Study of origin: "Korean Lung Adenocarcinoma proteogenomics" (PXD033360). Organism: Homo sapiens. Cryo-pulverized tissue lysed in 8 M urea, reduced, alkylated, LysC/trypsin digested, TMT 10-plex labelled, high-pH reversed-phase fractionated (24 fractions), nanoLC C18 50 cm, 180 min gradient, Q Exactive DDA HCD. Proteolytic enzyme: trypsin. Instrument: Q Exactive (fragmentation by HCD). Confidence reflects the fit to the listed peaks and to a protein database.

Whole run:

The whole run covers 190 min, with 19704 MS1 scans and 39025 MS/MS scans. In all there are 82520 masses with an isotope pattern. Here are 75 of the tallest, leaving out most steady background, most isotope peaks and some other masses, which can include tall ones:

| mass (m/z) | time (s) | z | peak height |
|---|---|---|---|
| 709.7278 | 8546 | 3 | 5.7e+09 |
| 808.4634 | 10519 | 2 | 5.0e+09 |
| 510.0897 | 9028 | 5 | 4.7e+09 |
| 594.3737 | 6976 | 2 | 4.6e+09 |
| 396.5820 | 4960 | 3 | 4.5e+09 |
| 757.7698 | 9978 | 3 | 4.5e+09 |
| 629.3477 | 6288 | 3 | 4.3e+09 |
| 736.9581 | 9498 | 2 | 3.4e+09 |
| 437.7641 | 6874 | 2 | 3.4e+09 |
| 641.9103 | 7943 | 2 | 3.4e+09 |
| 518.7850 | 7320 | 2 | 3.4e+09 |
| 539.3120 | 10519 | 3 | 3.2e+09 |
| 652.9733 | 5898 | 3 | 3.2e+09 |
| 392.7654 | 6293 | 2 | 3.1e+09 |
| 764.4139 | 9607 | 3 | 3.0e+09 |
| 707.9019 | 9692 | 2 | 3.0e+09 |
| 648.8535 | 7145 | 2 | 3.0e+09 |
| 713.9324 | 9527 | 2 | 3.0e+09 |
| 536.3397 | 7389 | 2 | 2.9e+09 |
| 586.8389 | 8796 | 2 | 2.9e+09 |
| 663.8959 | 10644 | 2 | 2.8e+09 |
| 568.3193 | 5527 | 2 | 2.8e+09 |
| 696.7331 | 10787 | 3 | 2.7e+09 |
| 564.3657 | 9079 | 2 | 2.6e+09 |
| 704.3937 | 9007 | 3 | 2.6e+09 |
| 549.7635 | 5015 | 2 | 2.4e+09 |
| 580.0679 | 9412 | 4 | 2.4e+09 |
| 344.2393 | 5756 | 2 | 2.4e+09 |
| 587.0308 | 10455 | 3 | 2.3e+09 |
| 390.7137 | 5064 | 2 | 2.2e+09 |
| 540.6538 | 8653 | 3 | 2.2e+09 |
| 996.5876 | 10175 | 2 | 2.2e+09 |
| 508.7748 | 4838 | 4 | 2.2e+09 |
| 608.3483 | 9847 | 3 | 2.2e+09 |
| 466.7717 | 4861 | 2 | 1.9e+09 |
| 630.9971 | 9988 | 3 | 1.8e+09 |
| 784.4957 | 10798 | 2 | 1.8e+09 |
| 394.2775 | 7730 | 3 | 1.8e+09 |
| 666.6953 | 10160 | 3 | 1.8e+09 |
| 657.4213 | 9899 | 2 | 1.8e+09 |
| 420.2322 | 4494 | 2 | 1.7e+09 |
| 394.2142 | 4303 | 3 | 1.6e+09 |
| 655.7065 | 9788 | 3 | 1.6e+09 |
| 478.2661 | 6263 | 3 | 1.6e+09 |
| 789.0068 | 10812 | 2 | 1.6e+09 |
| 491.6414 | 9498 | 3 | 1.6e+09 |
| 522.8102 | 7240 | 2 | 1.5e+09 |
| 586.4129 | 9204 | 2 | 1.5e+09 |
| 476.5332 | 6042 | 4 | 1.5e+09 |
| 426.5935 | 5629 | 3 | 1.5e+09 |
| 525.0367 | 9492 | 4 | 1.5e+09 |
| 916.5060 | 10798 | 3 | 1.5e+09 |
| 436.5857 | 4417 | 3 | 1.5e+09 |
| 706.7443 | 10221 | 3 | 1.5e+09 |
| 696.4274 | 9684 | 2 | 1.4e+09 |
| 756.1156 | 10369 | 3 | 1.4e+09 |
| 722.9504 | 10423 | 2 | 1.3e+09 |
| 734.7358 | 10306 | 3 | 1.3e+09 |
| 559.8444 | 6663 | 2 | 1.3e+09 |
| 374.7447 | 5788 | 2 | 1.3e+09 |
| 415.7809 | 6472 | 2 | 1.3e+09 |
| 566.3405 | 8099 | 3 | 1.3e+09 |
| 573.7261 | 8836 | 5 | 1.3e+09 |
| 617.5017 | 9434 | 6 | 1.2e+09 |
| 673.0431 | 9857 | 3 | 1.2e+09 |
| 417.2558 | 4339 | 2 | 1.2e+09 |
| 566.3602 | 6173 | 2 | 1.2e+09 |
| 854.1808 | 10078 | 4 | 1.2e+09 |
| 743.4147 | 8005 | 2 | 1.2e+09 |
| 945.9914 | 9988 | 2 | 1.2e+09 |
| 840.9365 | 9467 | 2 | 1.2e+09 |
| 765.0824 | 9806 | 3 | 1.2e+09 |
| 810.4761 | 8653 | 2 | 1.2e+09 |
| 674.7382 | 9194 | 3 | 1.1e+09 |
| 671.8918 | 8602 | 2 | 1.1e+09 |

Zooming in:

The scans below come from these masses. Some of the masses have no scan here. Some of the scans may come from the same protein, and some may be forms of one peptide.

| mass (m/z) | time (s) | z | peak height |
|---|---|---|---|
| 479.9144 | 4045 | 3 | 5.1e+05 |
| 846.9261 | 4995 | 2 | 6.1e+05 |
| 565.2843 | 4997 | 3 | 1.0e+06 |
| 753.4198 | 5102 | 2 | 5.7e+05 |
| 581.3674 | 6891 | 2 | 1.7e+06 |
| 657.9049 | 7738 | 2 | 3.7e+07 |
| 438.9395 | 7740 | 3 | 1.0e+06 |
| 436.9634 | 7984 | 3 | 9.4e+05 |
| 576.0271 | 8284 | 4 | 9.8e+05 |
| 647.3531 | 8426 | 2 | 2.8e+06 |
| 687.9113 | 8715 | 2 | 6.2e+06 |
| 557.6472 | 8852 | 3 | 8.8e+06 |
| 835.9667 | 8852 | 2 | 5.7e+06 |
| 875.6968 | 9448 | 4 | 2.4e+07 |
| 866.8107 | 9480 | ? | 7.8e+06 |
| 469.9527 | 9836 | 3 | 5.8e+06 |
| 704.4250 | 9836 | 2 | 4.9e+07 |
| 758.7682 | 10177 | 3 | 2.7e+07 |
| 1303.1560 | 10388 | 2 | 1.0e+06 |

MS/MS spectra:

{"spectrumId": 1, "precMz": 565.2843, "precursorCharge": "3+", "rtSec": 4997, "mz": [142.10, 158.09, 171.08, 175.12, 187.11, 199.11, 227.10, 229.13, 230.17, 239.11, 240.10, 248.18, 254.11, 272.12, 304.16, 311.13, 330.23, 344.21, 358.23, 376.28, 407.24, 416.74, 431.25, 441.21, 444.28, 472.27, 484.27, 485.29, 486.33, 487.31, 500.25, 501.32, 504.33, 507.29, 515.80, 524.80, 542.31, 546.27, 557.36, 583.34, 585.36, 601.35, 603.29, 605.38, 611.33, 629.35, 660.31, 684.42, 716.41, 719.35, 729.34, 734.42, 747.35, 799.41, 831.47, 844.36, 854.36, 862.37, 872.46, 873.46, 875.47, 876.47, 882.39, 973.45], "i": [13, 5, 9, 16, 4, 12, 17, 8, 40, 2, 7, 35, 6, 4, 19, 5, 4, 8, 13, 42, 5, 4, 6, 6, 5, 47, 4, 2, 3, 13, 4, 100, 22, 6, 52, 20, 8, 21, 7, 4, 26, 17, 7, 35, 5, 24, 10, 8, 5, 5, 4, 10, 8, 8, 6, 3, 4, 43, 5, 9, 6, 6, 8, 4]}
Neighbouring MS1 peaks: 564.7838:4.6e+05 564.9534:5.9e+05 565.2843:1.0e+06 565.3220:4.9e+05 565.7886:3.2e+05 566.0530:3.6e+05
Interpretation: (tmt)-NSDGGSDPETQK(tmt) via the M+1 peak
Match confidence: 0.90
Lower-ranked matches: none
From: WW domain-binding protein 4 (WBP4, O75554)
Peak assignments: 376.28 [y1]; 504.33 [y2]; 605.38 [y3]; 734.42 [y4]; 831.47 [y5]; 344.21 [b1]; 431.25 [b2]; 546.27 [b3]; 603.29 [b4]; 660.31 [b5]; 747.35 [b6]; 862.37 [b7]; 487.31 [y2-NH3]; 716.41 [y4-H2O]; 407.24 [y5-H2O++]; 729.34 [b6-H2O]; 844.36 [b7-H2O]; 719.35 [a6]; 230.17 [tag ion]

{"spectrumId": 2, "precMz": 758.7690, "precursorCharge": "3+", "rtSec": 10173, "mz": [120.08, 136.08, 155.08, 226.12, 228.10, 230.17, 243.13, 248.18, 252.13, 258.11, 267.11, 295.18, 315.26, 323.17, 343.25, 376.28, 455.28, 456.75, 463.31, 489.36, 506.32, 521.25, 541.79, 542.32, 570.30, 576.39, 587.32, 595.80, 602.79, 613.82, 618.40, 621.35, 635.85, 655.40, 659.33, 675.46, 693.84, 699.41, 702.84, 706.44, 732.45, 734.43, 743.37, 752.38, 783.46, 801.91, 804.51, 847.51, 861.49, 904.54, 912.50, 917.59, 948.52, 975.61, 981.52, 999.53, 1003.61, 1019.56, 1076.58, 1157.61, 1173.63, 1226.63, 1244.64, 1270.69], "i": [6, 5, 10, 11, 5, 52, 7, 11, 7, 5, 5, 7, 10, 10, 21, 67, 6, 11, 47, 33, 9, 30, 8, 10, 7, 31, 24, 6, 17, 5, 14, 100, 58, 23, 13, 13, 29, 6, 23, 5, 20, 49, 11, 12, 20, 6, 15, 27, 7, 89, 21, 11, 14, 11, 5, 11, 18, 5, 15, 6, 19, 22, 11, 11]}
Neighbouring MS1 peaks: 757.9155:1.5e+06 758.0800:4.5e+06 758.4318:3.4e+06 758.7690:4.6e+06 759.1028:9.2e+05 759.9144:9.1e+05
Interpretation: (tmt)-PQSIQESTGSIIEVLSK(tmt)
Match confidence: 0.99
Lower-ranked matches: none
From: Peroxisomal multifunctional enzyme type 2 (HSD17B4, P51659)
Peak assignments: 376.28 [y1]; 463.31 [y2]; 576.39 [y3]; 675.46 [y4]; 804.51 [y5]; 917.59 [y6]; 455.28 [b2]; 542.32 [b3]; 655.40 [b4]; 783.46 [b5]; 912.50 [b6]; 999.53 [b7]; 1157.61 [b9]; 1244.64 [b10]; 981.52 [b7-H2O]; 1226.63 [b10-H2O]; 230.17 [tag ion]
Further peaks fit a co-eluting peptide: (tmt)-LYDILGVPPGASENELK(tmt) (3+, m/z 758.43): 489.36 [y2]; 506.32 [b2]; 618.40 [y3]; 621.35 [b3]; 732.45 [y4]; 734.43 [b4]; 847.51 [b5]; 861.49 [y5]; 904.54 [b6]; 948.52 [y6]; 1003.61 [b7]; 1019.56 [y7]; 1076.58 [y8]; 1173.63 [y9]; 1270.69 [y10]

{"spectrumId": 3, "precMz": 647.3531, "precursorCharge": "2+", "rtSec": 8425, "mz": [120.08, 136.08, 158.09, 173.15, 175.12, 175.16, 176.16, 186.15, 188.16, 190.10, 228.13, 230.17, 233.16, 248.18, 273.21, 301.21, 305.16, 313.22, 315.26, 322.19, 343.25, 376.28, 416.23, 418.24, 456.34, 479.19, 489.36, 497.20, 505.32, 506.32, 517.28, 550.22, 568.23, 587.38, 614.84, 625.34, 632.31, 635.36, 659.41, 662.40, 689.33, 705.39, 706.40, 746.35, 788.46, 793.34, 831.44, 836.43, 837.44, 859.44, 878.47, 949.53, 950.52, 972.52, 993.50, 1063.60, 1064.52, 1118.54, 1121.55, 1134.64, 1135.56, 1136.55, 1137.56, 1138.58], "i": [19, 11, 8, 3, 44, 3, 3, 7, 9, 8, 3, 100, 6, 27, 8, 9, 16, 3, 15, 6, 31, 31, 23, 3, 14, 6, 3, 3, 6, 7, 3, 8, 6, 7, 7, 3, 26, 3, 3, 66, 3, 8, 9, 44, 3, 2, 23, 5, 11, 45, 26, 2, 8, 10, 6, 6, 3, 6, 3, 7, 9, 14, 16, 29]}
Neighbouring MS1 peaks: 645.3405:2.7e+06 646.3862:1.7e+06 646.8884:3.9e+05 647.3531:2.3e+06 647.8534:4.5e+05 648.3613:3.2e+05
Interpretation: (tmt)-ADTDGGLIFR
Match confidence: 0.99
Lower-ranked matches: none
From: Melanotransferrin (MELTF, P08582)
Peak assignments: 175.12 [y1]; 322.19 [y2]; 662.40 [y6]; 878.47 [y8]; 993.50 [y9]; 301.21 [b1]; 416.23 [b2]; 517.28 [b3]; 632.31 [b4]; 689.33 [b5]; 746.35 [b6]; 859.44 [b7]; 972.52 [b8]; 158.09 [y1-NH3]; 305.16 [y2-NH3]; 418.24 [y3-NH3]; 273.21 [a1]; 831.44 [a7]; 228.13 [int GGL]; 120.08 [F immonium]; 230.17 [tag ion]

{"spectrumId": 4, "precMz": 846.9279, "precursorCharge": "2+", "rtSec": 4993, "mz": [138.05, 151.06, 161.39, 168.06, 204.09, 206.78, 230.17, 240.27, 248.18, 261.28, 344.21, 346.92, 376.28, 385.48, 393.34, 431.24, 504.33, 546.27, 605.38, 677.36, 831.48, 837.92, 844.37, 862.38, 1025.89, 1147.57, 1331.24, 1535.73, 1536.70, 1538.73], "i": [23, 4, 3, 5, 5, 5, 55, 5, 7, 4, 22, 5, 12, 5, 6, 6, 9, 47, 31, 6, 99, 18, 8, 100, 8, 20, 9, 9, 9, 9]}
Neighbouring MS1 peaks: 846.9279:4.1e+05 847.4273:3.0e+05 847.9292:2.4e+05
Interpretation: (tmt)-NSDGGSDPETQK(tmt)
Match confidence: 0.99
Lower-ranked matches: none
From: WW domain-binding protein 4 (WBP4, O75554)
Peak assignments: 376.28 [y1]; 504.33 [y2]; 605.38 [y3]; 831.48 [y5]; 1147.57 [y9]; 344.21 [b1]; 431.24 [b2]; 546.27 [b3]; 862.38 [b7]; 844.37 [b7-H2O]; 837.92 [prec-H2O++]; 230.17 [tag ion]

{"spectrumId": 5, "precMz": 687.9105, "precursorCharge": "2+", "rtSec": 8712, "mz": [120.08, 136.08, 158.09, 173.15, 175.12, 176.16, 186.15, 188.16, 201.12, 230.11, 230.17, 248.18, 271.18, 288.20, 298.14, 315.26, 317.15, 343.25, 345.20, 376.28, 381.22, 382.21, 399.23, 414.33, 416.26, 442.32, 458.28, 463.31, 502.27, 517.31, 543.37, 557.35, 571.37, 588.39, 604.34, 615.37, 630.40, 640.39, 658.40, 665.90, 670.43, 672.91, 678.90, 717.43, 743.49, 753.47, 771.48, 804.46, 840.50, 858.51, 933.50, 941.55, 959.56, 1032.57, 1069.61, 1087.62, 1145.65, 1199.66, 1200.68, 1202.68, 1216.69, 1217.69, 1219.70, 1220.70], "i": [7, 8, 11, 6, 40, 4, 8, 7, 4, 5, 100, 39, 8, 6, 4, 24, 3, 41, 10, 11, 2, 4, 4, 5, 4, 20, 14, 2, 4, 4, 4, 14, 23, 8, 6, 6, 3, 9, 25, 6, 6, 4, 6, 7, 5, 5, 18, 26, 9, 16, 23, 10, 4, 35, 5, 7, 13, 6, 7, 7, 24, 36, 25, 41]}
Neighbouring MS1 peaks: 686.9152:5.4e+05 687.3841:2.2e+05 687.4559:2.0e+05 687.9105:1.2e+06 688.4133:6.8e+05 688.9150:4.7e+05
Interpretation: (tmt)-LVESLSTQIR
Match confidence: 0.99
Lower-ranked matches: none
From: RAS protein activator like-3 (RASAL3, Q86YV0)
Peak assignments: 175.12 [y1]; 288.20 [y2]; 416.26 [y3]; 517.31 [y4]; 604.34 [y5]; 717.43 [y6]; 804.46 [y7]; 933.50 [y8]; 1032.57 [y9]; 343.25 [b1]; 442.32 [b2]; 571.37 [b3]; 658.40 [b4]; 771.48 [b5]; 858.51 [b6]; 959.56 [b7]; 1087.62 [b8]; 158.09 [y1-NH3]; 271.18 [y2-NH3]; 399.23 [y3-NH3]; 640.39 [b4-H2O]; 753.47 [b5-H2O]; 840.50 [b6-H2O]; 941.55 [b7-H2O]; 1069.61 [b8-H2O]; 315.26 [a1]; 414.33 [a2]; 543.37 [a3]; 630.40 [a4]; 743.49 [a5]; 678.90 [prec-H2O++]; 201.12 [int SL]; 230.11 [int TQ]; 317.15 [int STQ]; 230.17 [tag ion]

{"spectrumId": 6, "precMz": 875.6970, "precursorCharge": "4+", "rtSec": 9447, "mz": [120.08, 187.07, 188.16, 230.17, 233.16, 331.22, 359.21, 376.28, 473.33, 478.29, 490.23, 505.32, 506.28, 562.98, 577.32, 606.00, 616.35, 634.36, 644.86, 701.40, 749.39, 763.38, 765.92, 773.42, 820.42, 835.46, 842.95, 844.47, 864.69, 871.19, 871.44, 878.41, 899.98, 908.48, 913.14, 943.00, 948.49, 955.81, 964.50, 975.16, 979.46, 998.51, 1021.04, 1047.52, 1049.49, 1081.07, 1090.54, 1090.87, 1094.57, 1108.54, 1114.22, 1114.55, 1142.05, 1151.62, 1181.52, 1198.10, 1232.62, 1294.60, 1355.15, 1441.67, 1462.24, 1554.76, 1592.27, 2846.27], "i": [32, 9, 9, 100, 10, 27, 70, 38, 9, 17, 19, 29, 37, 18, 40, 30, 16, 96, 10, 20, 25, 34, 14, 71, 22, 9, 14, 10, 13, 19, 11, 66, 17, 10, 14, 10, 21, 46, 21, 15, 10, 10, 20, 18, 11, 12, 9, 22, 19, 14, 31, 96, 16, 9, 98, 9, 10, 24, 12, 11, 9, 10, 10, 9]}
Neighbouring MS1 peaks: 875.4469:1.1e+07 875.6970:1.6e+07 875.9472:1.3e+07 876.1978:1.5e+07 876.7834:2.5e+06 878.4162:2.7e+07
Interpretation: (tmt)-EFAGEDTSDLFLEEREIALRQADEEK(tmt) via the M+1 peak
Match confidence: 0.99
Lower-ranked matches: none
From: Exportin-1 (XPO1, O14980)
Peak assignments: 376.28 [y1]; 505.32 [y2]; 634.36 [y3]; 749.39 [y4]; 820.42 [y5]; 948.49 [y6]; 644.86 [y9++]; 701.40 [y10++]; 765.92 [y11++]; 562.98 [y12+++]; 606.00 [y13+++]; 773.42 [y17+++]; 998.51 [y24+++]; 1047.52 [y25+++]; 359.21 [b1]; 506.28 [b2]; 577.32 [b3]; 763.38 [b5]; 878.41 [b6]; 979.46 [b7]; 1181.52 [b9]; 1294.60 [b10]; 1441.67 [b11]; 1554.76 [b12]; 1049.49 [b16++]; 1198.10 [b19++]; 955.81 [b23+++]; 616.35 [y3-H2O]; 835.46 [y12-NH3++]; 899.98 [y13-NH3++]; 964.50 [y14-NH3++]; 1021.04 [y15-NH3++]; 1094.57 [y16-NH3++]; 331.22 [a1]; 478.29 [a2]; 871.19 [prec-NH3++++]; 187.07 [int GE]; 120.08 [F immonium]; 230.17 [tag ion]; 871.44 [prec-NH3++++ isotope]

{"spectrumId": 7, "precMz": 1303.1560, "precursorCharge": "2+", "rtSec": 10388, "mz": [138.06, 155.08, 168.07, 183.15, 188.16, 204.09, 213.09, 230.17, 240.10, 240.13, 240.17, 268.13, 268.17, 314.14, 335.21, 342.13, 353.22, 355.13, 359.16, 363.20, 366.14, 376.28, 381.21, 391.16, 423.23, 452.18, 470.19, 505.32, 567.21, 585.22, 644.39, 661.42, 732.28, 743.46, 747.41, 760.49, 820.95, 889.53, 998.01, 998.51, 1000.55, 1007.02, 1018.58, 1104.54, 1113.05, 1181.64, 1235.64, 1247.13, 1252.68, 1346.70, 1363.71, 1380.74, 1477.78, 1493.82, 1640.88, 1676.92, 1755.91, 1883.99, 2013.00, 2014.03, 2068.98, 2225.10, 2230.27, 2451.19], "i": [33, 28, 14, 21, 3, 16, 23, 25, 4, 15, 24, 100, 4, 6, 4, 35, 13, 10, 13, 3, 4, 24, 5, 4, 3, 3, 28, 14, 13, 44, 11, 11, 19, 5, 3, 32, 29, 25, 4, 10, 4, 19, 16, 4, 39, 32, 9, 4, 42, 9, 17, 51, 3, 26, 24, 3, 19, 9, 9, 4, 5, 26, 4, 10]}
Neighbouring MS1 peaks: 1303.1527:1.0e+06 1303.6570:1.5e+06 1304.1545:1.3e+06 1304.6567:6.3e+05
Interpretation: (ac)-AGPLPDEQDFIQAYEEVREK(tmt)
Match confidence: 0.99
Lower-ranked matches: none
From: Isoform 9 of Plectin (PLEC, Q15149-9)
Peak assignments: 376.28 [y1]; 505.32 [y2]; 661.42 [y3]; 760.49 [y4]; 889.53 [y5]; 1018.58 [y6]; 1181.64 [y7]; 1252.68 [y8]; 1380.74 [y9]; 1493.82 [y10]; 747.41 [y10++]; 1640.88 [y11]; 820.95 [y11++]; 1755.91 [y12]; 2013.00 [y14]; 1007.02 [y14++]; 2225.10 [y16]; 1113.05 [y16++]; 268.13 [b3]; 381.21 [b4]; 644.39 [y3-NH3]; 743.46 [y4-NH3]; 1235.64 [y8-NH3]; 1363.71 [y9-NH3]; 998.01 [y14-H2O++]; 998.51 [y14-NH3++]; 1104.54 [y16-NH3++]; 363.20 [b4-H2O]; 240.13 [a3]; 353.22 [a4]; 155.08 [int GP]; 213.09 [int PD]; 268.17 [int GPL]; 342.13 [int PDE]; 391.16 [int QDF]; 470.19 [int PDEQ]; 585.22 [int PDEQD]; 732.28 [int PDEQDF]; 230.17 [tag ion]

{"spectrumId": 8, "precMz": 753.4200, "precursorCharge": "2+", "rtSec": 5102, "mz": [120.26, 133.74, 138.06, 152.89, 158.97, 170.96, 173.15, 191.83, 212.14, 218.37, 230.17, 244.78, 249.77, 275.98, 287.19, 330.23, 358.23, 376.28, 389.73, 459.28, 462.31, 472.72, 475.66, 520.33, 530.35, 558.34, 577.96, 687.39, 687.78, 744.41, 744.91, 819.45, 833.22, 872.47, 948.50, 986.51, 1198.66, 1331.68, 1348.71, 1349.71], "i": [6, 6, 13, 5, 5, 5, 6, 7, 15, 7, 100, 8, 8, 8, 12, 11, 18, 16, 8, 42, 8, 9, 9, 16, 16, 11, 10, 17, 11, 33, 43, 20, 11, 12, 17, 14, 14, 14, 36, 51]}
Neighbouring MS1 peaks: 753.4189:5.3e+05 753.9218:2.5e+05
Interpretation: (tmt)-GATVEGQNGSK(tmt)
Match confidence: 0.99
Lower-ranked matches: none
From: Sharpin (SHARPIN, Q9H0F6)
Peak assignments: 376.28 [y1]; 520.33 [y3]; 819.45 [y6]; 948.50 [y7]; 287.19 [b1]; 358.23 [b2]; 459.28 [b3]; 558.34 [b4]; 687.39 [b5]; 744.41 [b6]; 872.47 [b7]; 986.51 [b8]; 330.23 [a2]; 530.35 [a4]; 744.91 [prec-NH3++]; 230.17 [tag ion]

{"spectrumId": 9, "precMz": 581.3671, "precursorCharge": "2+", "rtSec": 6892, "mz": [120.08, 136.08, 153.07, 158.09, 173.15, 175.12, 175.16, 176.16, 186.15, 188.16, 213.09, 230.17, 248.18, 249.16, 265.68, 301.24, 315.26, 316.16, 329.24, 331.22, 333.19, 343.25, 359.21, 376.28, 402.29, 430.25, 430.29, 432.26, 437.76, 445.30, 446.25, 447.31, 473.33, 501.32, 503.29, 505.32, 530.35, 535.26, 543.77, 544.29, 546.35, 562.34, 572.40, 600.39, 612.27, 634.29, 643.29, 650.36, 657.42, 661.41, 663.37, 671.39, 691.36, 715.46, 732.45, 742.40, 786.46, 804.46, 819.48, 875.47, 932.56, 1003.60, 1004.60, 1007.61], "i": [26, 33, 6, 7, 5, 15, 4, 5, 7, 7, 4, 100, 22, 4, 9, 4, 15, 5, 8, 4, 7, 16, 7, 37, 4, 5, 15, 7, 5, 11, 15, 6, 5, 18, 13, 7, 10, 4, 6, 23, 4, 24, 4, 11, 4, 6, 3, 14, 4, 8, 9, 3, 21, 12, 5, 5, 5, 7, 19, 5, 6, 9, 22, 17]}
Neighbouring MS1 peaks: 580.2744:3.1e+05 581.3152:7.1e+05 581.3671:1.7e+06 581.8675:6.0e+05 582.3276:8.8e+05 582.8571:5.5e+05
Interpretation: (tmt)-LSAVGEK(tmt)
Match confidence: 0.99
Lower-ranked matches: none
From: Microtubule-associated serine/threonine-protein kinase 4 (MAST4, O15021)
Peak assignments: 376.28 [y1]; 505.32 [y2]; 562.34 [y3]; 661.41 [y4]; 732.45 [y5]; 819.48 [y6]; 343.25 [b1]; 430.29 [b2]; 501.32 [b3]; 600.39 [b4]; 657.42 [b5]; 786.46 [b6]; 315.26 [a1]; 402.29 [a2]; 473.33 [a3]; 572.40 [a4]; 230.17 [tag ion]

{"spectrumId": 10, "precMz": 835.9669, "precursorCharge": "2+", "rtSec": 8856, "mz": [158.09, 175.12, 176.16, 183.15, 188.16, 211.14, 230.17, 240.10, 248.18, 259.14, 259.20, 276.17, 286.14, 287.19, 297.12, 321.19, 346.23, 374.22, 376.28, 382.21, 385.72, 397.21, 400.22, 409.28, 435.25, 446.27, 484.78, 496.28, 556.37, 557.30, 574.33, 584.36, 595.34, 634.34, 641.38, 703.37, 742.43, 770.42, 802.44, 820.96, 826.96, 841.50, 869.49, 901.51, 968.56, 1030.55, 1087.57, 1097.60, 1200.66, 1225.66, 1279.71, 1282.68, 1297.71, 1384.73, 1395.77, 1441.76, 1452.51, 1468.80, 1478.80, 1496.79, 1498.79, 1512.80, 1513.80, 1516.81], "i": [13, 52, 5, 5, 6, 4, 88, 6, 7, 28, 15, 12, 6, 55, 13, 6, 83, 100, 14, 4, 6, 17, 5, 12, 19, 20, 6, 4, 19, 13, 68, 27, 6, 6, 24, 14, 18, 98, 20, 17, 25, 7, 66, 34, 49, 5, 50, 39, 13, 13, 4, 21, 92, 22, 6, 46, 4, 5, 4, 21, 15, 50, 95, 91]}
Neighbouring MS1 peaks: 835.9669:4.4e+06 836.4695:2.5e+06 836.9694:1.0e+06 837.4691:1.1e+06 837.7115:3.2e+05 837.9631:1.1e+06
Interpretation: (tmt)-GSPLGEVVEQGITR
Match confidence: 0.99
Lower-ranked matches: none
From: Small ribosomal subunit protein mS29 (DAP3, P51398)
Peak assignments: 175.12 [y1]; 276.17 [y2]; 446.27 [y4]; 574.33 [y5]; 703.37 [y6]; 802.44 [y7]; 901.51 [y8]; 1030.55 [y9]; 1087.57 [y10]; 1200.66 [y11]; 1297.71 [y12]; 1384.73 [y13]; 287.19 [b1]; 374.22 [b2]; 584.36 [b4]; 641.38 [b5]; 770.42 [b6]; 869.49 [b7]; 968.56 [b8]; 1097.60 [b9]; 1225.66 [b10]; 1282.68 [b11]; 1395.77 [b12]; 158.09 [y1-NH3]; 259.14 [y2-NH3]; 557.30 [y5-NH3]; 1279.71 [y12-H2O]; 1478.80 [b13-H2O]; 259.20 [a1]; 346.23 [a2]; 556.37 [a4]; 742.43 [a6]; 841.50 [a7]; 826.96 [prec-H2O++]; 183.15 [int PL-CO]; 211.14 [int PL]; 286.14 [int GEV]; 397.21 [int PLGE]; 400.22 [int QGIT]; 496.28 [int PLGEV]; 595.34 [int PLGEVV]; 230.17 [tag ion]

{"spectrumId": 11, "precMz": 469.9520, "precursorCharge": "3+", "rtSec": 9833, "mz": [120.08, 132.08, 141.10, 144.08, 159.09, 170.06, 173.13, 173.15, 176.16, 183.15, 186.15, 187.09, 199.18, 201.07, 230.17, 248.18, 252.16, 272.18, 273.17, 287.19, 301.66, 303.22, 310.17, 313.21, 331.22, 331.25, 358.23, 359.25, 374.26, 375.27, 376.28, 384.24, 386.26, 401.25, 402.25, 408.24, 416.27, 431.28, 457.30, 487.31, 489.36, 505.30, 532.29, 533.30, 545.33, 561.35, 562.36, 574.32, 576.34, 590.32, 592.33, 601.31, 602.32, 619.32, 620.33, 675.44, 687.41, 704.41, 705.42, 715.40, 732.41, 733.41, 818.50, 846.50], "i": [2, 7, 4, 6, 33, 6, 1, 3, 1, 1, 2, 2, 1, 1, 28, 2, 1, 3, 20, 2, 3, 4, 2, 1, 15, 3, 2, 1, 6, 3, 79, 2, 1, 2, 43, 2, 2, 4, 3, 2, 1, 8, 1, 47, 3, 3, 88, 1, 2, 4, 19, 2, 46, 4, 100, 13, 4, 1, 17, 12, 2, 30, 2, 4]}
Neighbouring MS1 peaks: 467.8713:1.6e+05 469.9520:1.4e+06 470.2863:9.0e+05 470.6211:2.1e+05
Interpretation: (tmt)-TAMSLLWK(tmt)
Match confidence: 0.99
Lower-ranked matches: none
From: Liver carboxylesterase 1 (CES1, P23141)
Peak assignments: 376.28 [y1]; 562.36 [y2]; 675.44 [y3]; 331.22 [b1]; 402.25 [b2]; 533.30 [b3]; 620.33 [b4]; 733.41 [b5]; 846.50 [b6]; 359.25 [y1-NH3]; 545.33 [y2-NH3]; 273.17 [y2-NH3++]; 384.24 [b2-H2O]; 602.32 [b4-H2O]; 715.40 [b5-H2O]; 303.22 [a1]; 374.26 [a2]; 505.30 [a3]; 592.33 [a4]; 705.42 [a5]; 818.50 [a6]; 159.09 [W immonium]; 230.17 [tag ion]

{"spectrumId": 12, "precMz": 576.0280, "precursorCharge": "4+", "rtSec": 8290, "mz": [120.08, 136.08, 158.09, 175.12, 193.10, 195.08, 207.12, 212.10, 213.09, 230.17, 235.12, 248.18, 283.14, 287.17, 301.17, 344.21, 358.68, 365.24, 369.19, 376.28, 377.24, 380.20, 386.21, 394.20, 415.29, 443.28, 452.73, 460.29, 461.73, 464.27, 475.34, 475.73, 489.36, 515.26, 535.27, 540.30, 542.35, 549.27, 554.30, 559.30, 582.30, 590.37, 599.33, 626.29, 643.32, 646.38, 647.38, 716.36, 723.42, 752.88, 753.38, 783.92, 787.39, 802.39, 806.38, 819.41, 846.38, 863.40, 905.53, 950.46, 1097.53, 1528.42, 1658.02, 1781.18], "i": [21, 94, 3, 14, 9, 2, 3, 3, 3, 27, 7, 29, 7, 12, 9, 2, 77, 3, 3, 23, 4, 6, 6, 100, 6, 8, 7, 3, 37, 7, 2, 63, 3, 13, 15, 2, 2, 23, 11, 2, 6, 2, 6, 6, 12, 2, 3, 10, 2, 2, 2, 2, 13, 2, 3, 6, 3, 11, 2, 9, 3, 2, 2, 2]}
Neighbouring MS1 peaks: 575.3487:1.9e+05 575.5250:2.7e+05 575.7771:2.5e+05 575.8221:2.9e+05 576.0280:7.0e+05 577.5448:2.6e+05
Interpretation: (tmt)-FSHDAYFYLGYQEQM(ox)R via the M+1 peak
Match confidence: 0.85
Lower-ranked matches: none
From: Tetratricopeptide repeat protein 38 (TTC38, Q5R3I4)
Peak assignments: 175.12 [y1]; 377.24 [b1]; 464.27 [b2]; 301.17 [b3++]; 716.36 [b4]; 358.68 [b4++]; 787.39 [b5]; 394.20 [b5++]; 950.46 [b6]; 475.73 [b6++]; 1097.53 [b7]; 549.27 [b7++]; 158.09 [y1-NH3]; 386.21 [y3-CH4SO]; 515.26 [y4-CH4SO]; 643.32 [y5-CH4SO]; 806.38 [y6-CH4SO]; 863.40 [y7-CH4SO]; 120.08 [F immonium]; 136.08 [Y immonium]; 230.17 [tag ion]

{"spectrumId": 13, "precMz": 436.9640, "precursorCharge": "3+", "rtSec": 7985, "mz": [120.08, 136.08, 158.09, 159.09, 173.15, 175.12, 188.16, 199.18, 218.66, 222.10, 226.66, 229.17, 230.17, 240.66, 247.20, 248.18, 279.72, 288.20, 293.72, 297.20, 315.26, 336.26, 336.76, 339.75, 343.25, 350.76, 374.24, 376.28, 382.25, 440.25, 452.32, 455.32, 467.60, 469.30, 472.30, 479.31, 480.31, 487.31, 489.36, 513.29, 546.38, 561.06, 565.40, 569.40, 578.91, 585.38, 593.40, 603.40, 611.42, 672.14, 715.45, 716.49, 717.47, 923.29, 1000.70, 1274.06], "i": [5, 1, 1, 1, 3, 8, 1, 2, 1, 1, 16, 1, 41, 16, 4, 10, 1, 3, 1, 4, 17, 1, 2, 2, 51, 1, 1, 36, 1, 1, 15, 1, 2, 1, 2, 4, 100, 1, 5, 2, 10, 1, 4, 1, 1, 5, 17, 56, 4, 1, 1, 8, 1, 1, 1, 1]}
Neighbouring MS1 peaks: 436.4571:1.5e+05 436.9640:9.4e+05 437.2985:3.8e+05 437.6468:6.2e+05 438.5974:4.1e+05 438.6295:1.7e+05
Interpretation: (tmt)-IHLIGGIK(tmt)
Match confidence: 0.99
Lower-ranked matches: none
From: F-box DNA helicase 1 (FBH1, Q8NFZ0)
Peak assignments: 376.28 [y1]; 489.36 [y2]; 546.38 [y3]; 603.40 [y4]; 716.49 [y5]; 343.25 [b1]; 480.31 [b2]; 240.66 [b2++]; 593.40 [b3]; 297.20 [b3++]; 382.25 [b5++]; 315.26 [a1]; 452.32 [a2]; 565.40 [a3]; 230.17 [tag ion]

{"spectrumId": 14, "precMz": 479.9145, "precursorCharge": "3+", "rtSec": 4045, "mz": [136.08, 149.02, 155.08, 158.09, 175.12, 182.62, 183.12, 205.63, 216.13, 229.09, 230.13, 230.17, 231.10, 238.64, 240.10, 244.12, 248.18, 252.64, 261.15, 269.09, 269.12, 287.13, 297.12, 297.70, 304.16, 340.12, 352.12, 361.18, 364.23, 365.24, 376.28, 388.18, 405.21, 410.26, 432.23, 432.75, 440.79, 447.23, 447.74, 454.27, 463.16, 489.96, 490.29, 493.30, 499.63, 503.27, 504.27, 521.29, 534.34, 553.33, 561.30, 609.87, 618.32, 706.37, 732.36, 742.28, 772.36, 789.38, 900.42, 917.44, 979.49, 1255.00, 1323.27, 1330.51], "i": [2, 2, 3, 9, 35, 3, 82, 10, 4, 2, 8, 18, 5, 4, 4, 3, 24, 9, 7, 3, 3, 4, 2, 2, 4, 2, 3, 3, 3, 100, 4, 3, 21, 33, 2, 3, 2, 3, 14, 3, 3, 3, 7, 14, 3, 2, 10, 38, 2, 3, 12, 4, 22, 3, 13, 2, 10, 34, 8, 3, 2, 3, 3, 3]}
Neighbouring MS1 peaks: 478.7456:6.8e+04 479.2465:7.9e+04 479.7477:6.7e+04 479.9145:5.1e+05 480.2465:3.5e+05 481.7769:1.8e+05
Interpretation: (tmt)-YQQGNGGVTER
Match confidence: 0.99
Lower-ranked matches: none
From: Intraflagellar transport protein 57 homolog (IFT57, Q9NWB7)
Peak assignments: 175.12 [y1]; 304.16 [y2]; 405.21 [y3]; 504.27 [y4]; 561.30 [y5]; 618.32 [y6]; 732.36 [y7]; 789.38 [y8]; 917.44 [y9]; 521.29 [b2]; 706.37 [b4]; 158.09 [y1-NH3]; 287.13 [y2-NH3]; 388.18 [y3-NH3]; 772.36 [y8-NH3]; 900.42 [y9-NH3]; 365.24 [a1]; 493.30 [a2]; 229.09 [int GNG]; 231.10 [int TE]; 136.08 [Y immonium]; 230.17 [tag ion]

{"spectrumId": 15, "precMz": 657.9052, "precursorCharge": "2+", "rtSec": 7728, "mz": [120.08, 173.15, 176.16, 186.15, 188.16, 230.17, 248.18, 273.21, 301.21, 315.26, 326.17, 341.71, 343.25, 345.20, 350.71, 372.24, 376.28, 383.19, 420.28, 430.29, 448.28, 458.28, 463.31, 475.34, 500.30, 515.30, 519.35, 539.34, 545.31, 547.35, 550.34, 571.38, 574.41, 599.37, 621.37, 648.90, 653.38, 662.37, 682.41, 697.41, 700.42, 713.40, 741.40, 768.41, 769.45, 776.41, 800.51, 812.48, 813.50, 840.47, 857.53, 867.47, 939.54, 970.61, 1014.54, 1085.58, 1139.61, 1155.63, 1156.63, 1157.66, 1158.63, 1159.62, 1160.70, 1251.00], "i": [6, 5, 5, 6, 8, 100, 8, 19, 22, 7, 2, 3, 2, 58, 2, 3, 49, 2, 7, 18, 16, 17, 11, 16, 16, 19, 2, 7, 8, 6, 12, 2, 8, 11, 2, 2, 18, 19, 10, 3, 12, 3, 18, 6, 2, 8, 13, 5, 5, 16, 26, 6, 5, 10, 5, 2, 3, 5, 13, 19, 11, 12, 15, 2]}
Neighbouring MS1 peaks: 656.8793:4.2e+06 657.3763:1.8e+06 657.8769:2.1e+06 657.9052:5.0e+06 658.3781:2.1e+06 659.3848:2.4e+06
Interpretation: (tmt)-DIGPEVVK(tmt)
Match confidence: 0.99
Lower-ranked matches: none
From: Peroxisomal multifunctional enzyme type 2 (HSD17B4, P51659)
Peak assignments: 376.28 [y1]; 475.34 [y2]; 574.41 [y3]; 800.51 [y5]; 857.53 [y6]; 970.61 [y7]; 345.20 [b1]; 458.28 [b2]; 515.30 [b3]; 741.40 [b5]; 840.47 [b6]; 939.54 [b7]; 430.29 [a2]; 713.40 [a5]; 812.48 [a6]; 648.90 [prec-H2O++]; 326.17 [int PEV]; 383.19 [int GPEV]; 230.17 [tag ion]

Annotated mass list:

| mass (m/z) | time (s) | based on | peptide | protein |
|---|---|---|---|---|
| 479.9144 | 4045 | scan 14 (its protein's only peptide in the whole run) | (tmt)-YQQGNGGVTER | IFT57 (rests on one peptide) |
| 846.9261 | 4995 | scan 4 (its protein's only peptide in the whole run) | (tmt)-NSDGGSDPETQK(tmt) | WBP4 (rests on one peptide) |
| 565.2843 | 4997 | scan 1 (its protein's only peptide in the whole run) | (tmt)-NSDGGSDPETQK(tmt) via the M+1 peak | WBP4 (rests on one peptide) |
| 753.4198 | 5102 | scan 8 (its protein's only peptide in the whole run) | (tmt)-GATVEGQNGSK(tmt) | SHARPIN (rests on one peptide) |
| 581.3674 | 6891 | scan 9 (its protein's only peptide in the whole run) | (tmt)-LSAVGEK(tmt) | MAST4 (rests on one peptide) |
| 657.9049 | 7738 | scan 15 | (tmt)-DIGPEVVK(tmt) | HSD17B4 |
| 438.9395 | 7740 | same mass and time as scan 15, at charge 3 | (tmt)-DIGPEVVK(tmt) | HSD17B4 |
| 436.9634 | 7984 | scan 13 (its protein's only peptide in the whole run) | (tmt)-IHLIGGIK(tmt) | FBH1 (rests on one peptide) |
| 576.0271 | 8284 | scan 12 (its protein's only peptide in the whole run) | (tmt)-FSHDAYFYLGYQEQM(ox)R via the M+1 peak | TTC38 (rests on one peptide) |
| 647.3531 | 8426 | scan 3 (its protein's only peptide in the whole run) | (tmt)-ADTDGGLIFR | MELTF (rests on one peptide) |
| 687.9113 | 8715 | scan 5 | (tmt)-LVESLSTQIR | RASAL3 |
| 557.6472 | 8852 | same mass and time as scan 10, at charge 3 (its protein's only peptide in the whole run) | (tmt)-GSPLGEVVEQGITR | DAP3 (rests on one peptide) |
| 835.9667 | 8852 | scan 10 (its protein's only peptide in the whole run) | (tmt)-GSPLGEVVEQGITR | DAP3 (rests on one peptide) |
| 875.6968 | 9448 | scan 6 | (tmt)-EFAGEDTSDLFLEEREIALRQADEEK(tmt) via the M+1 peak | XPO1 |
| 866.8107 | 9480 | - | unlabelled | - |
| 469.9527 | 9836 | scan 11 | (tmt)-TAMSLLWK(tmt) | CES1 |
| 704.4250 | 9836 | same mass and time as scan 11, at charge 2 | (tmt)-TAMSLLWK(tmt) | CES1 |
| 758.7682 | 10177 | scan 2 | (tmt)-PQSIQESTGSIIEVLSK(tmt) | HSD17B4 |
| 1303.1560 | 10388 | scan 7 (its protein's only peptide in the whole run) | (ac)-AGPLPDEQDFIQAYEEVREK(tmt) | PLEC (rests on one peptide) |

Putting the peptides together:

- Scans 2 and 15: 2 peptides of Peroxisomal multifunctional enzyme type 2 (HSD17B4, P51659). These scans cover residues 285-301 and 637-644 of its 736 residues.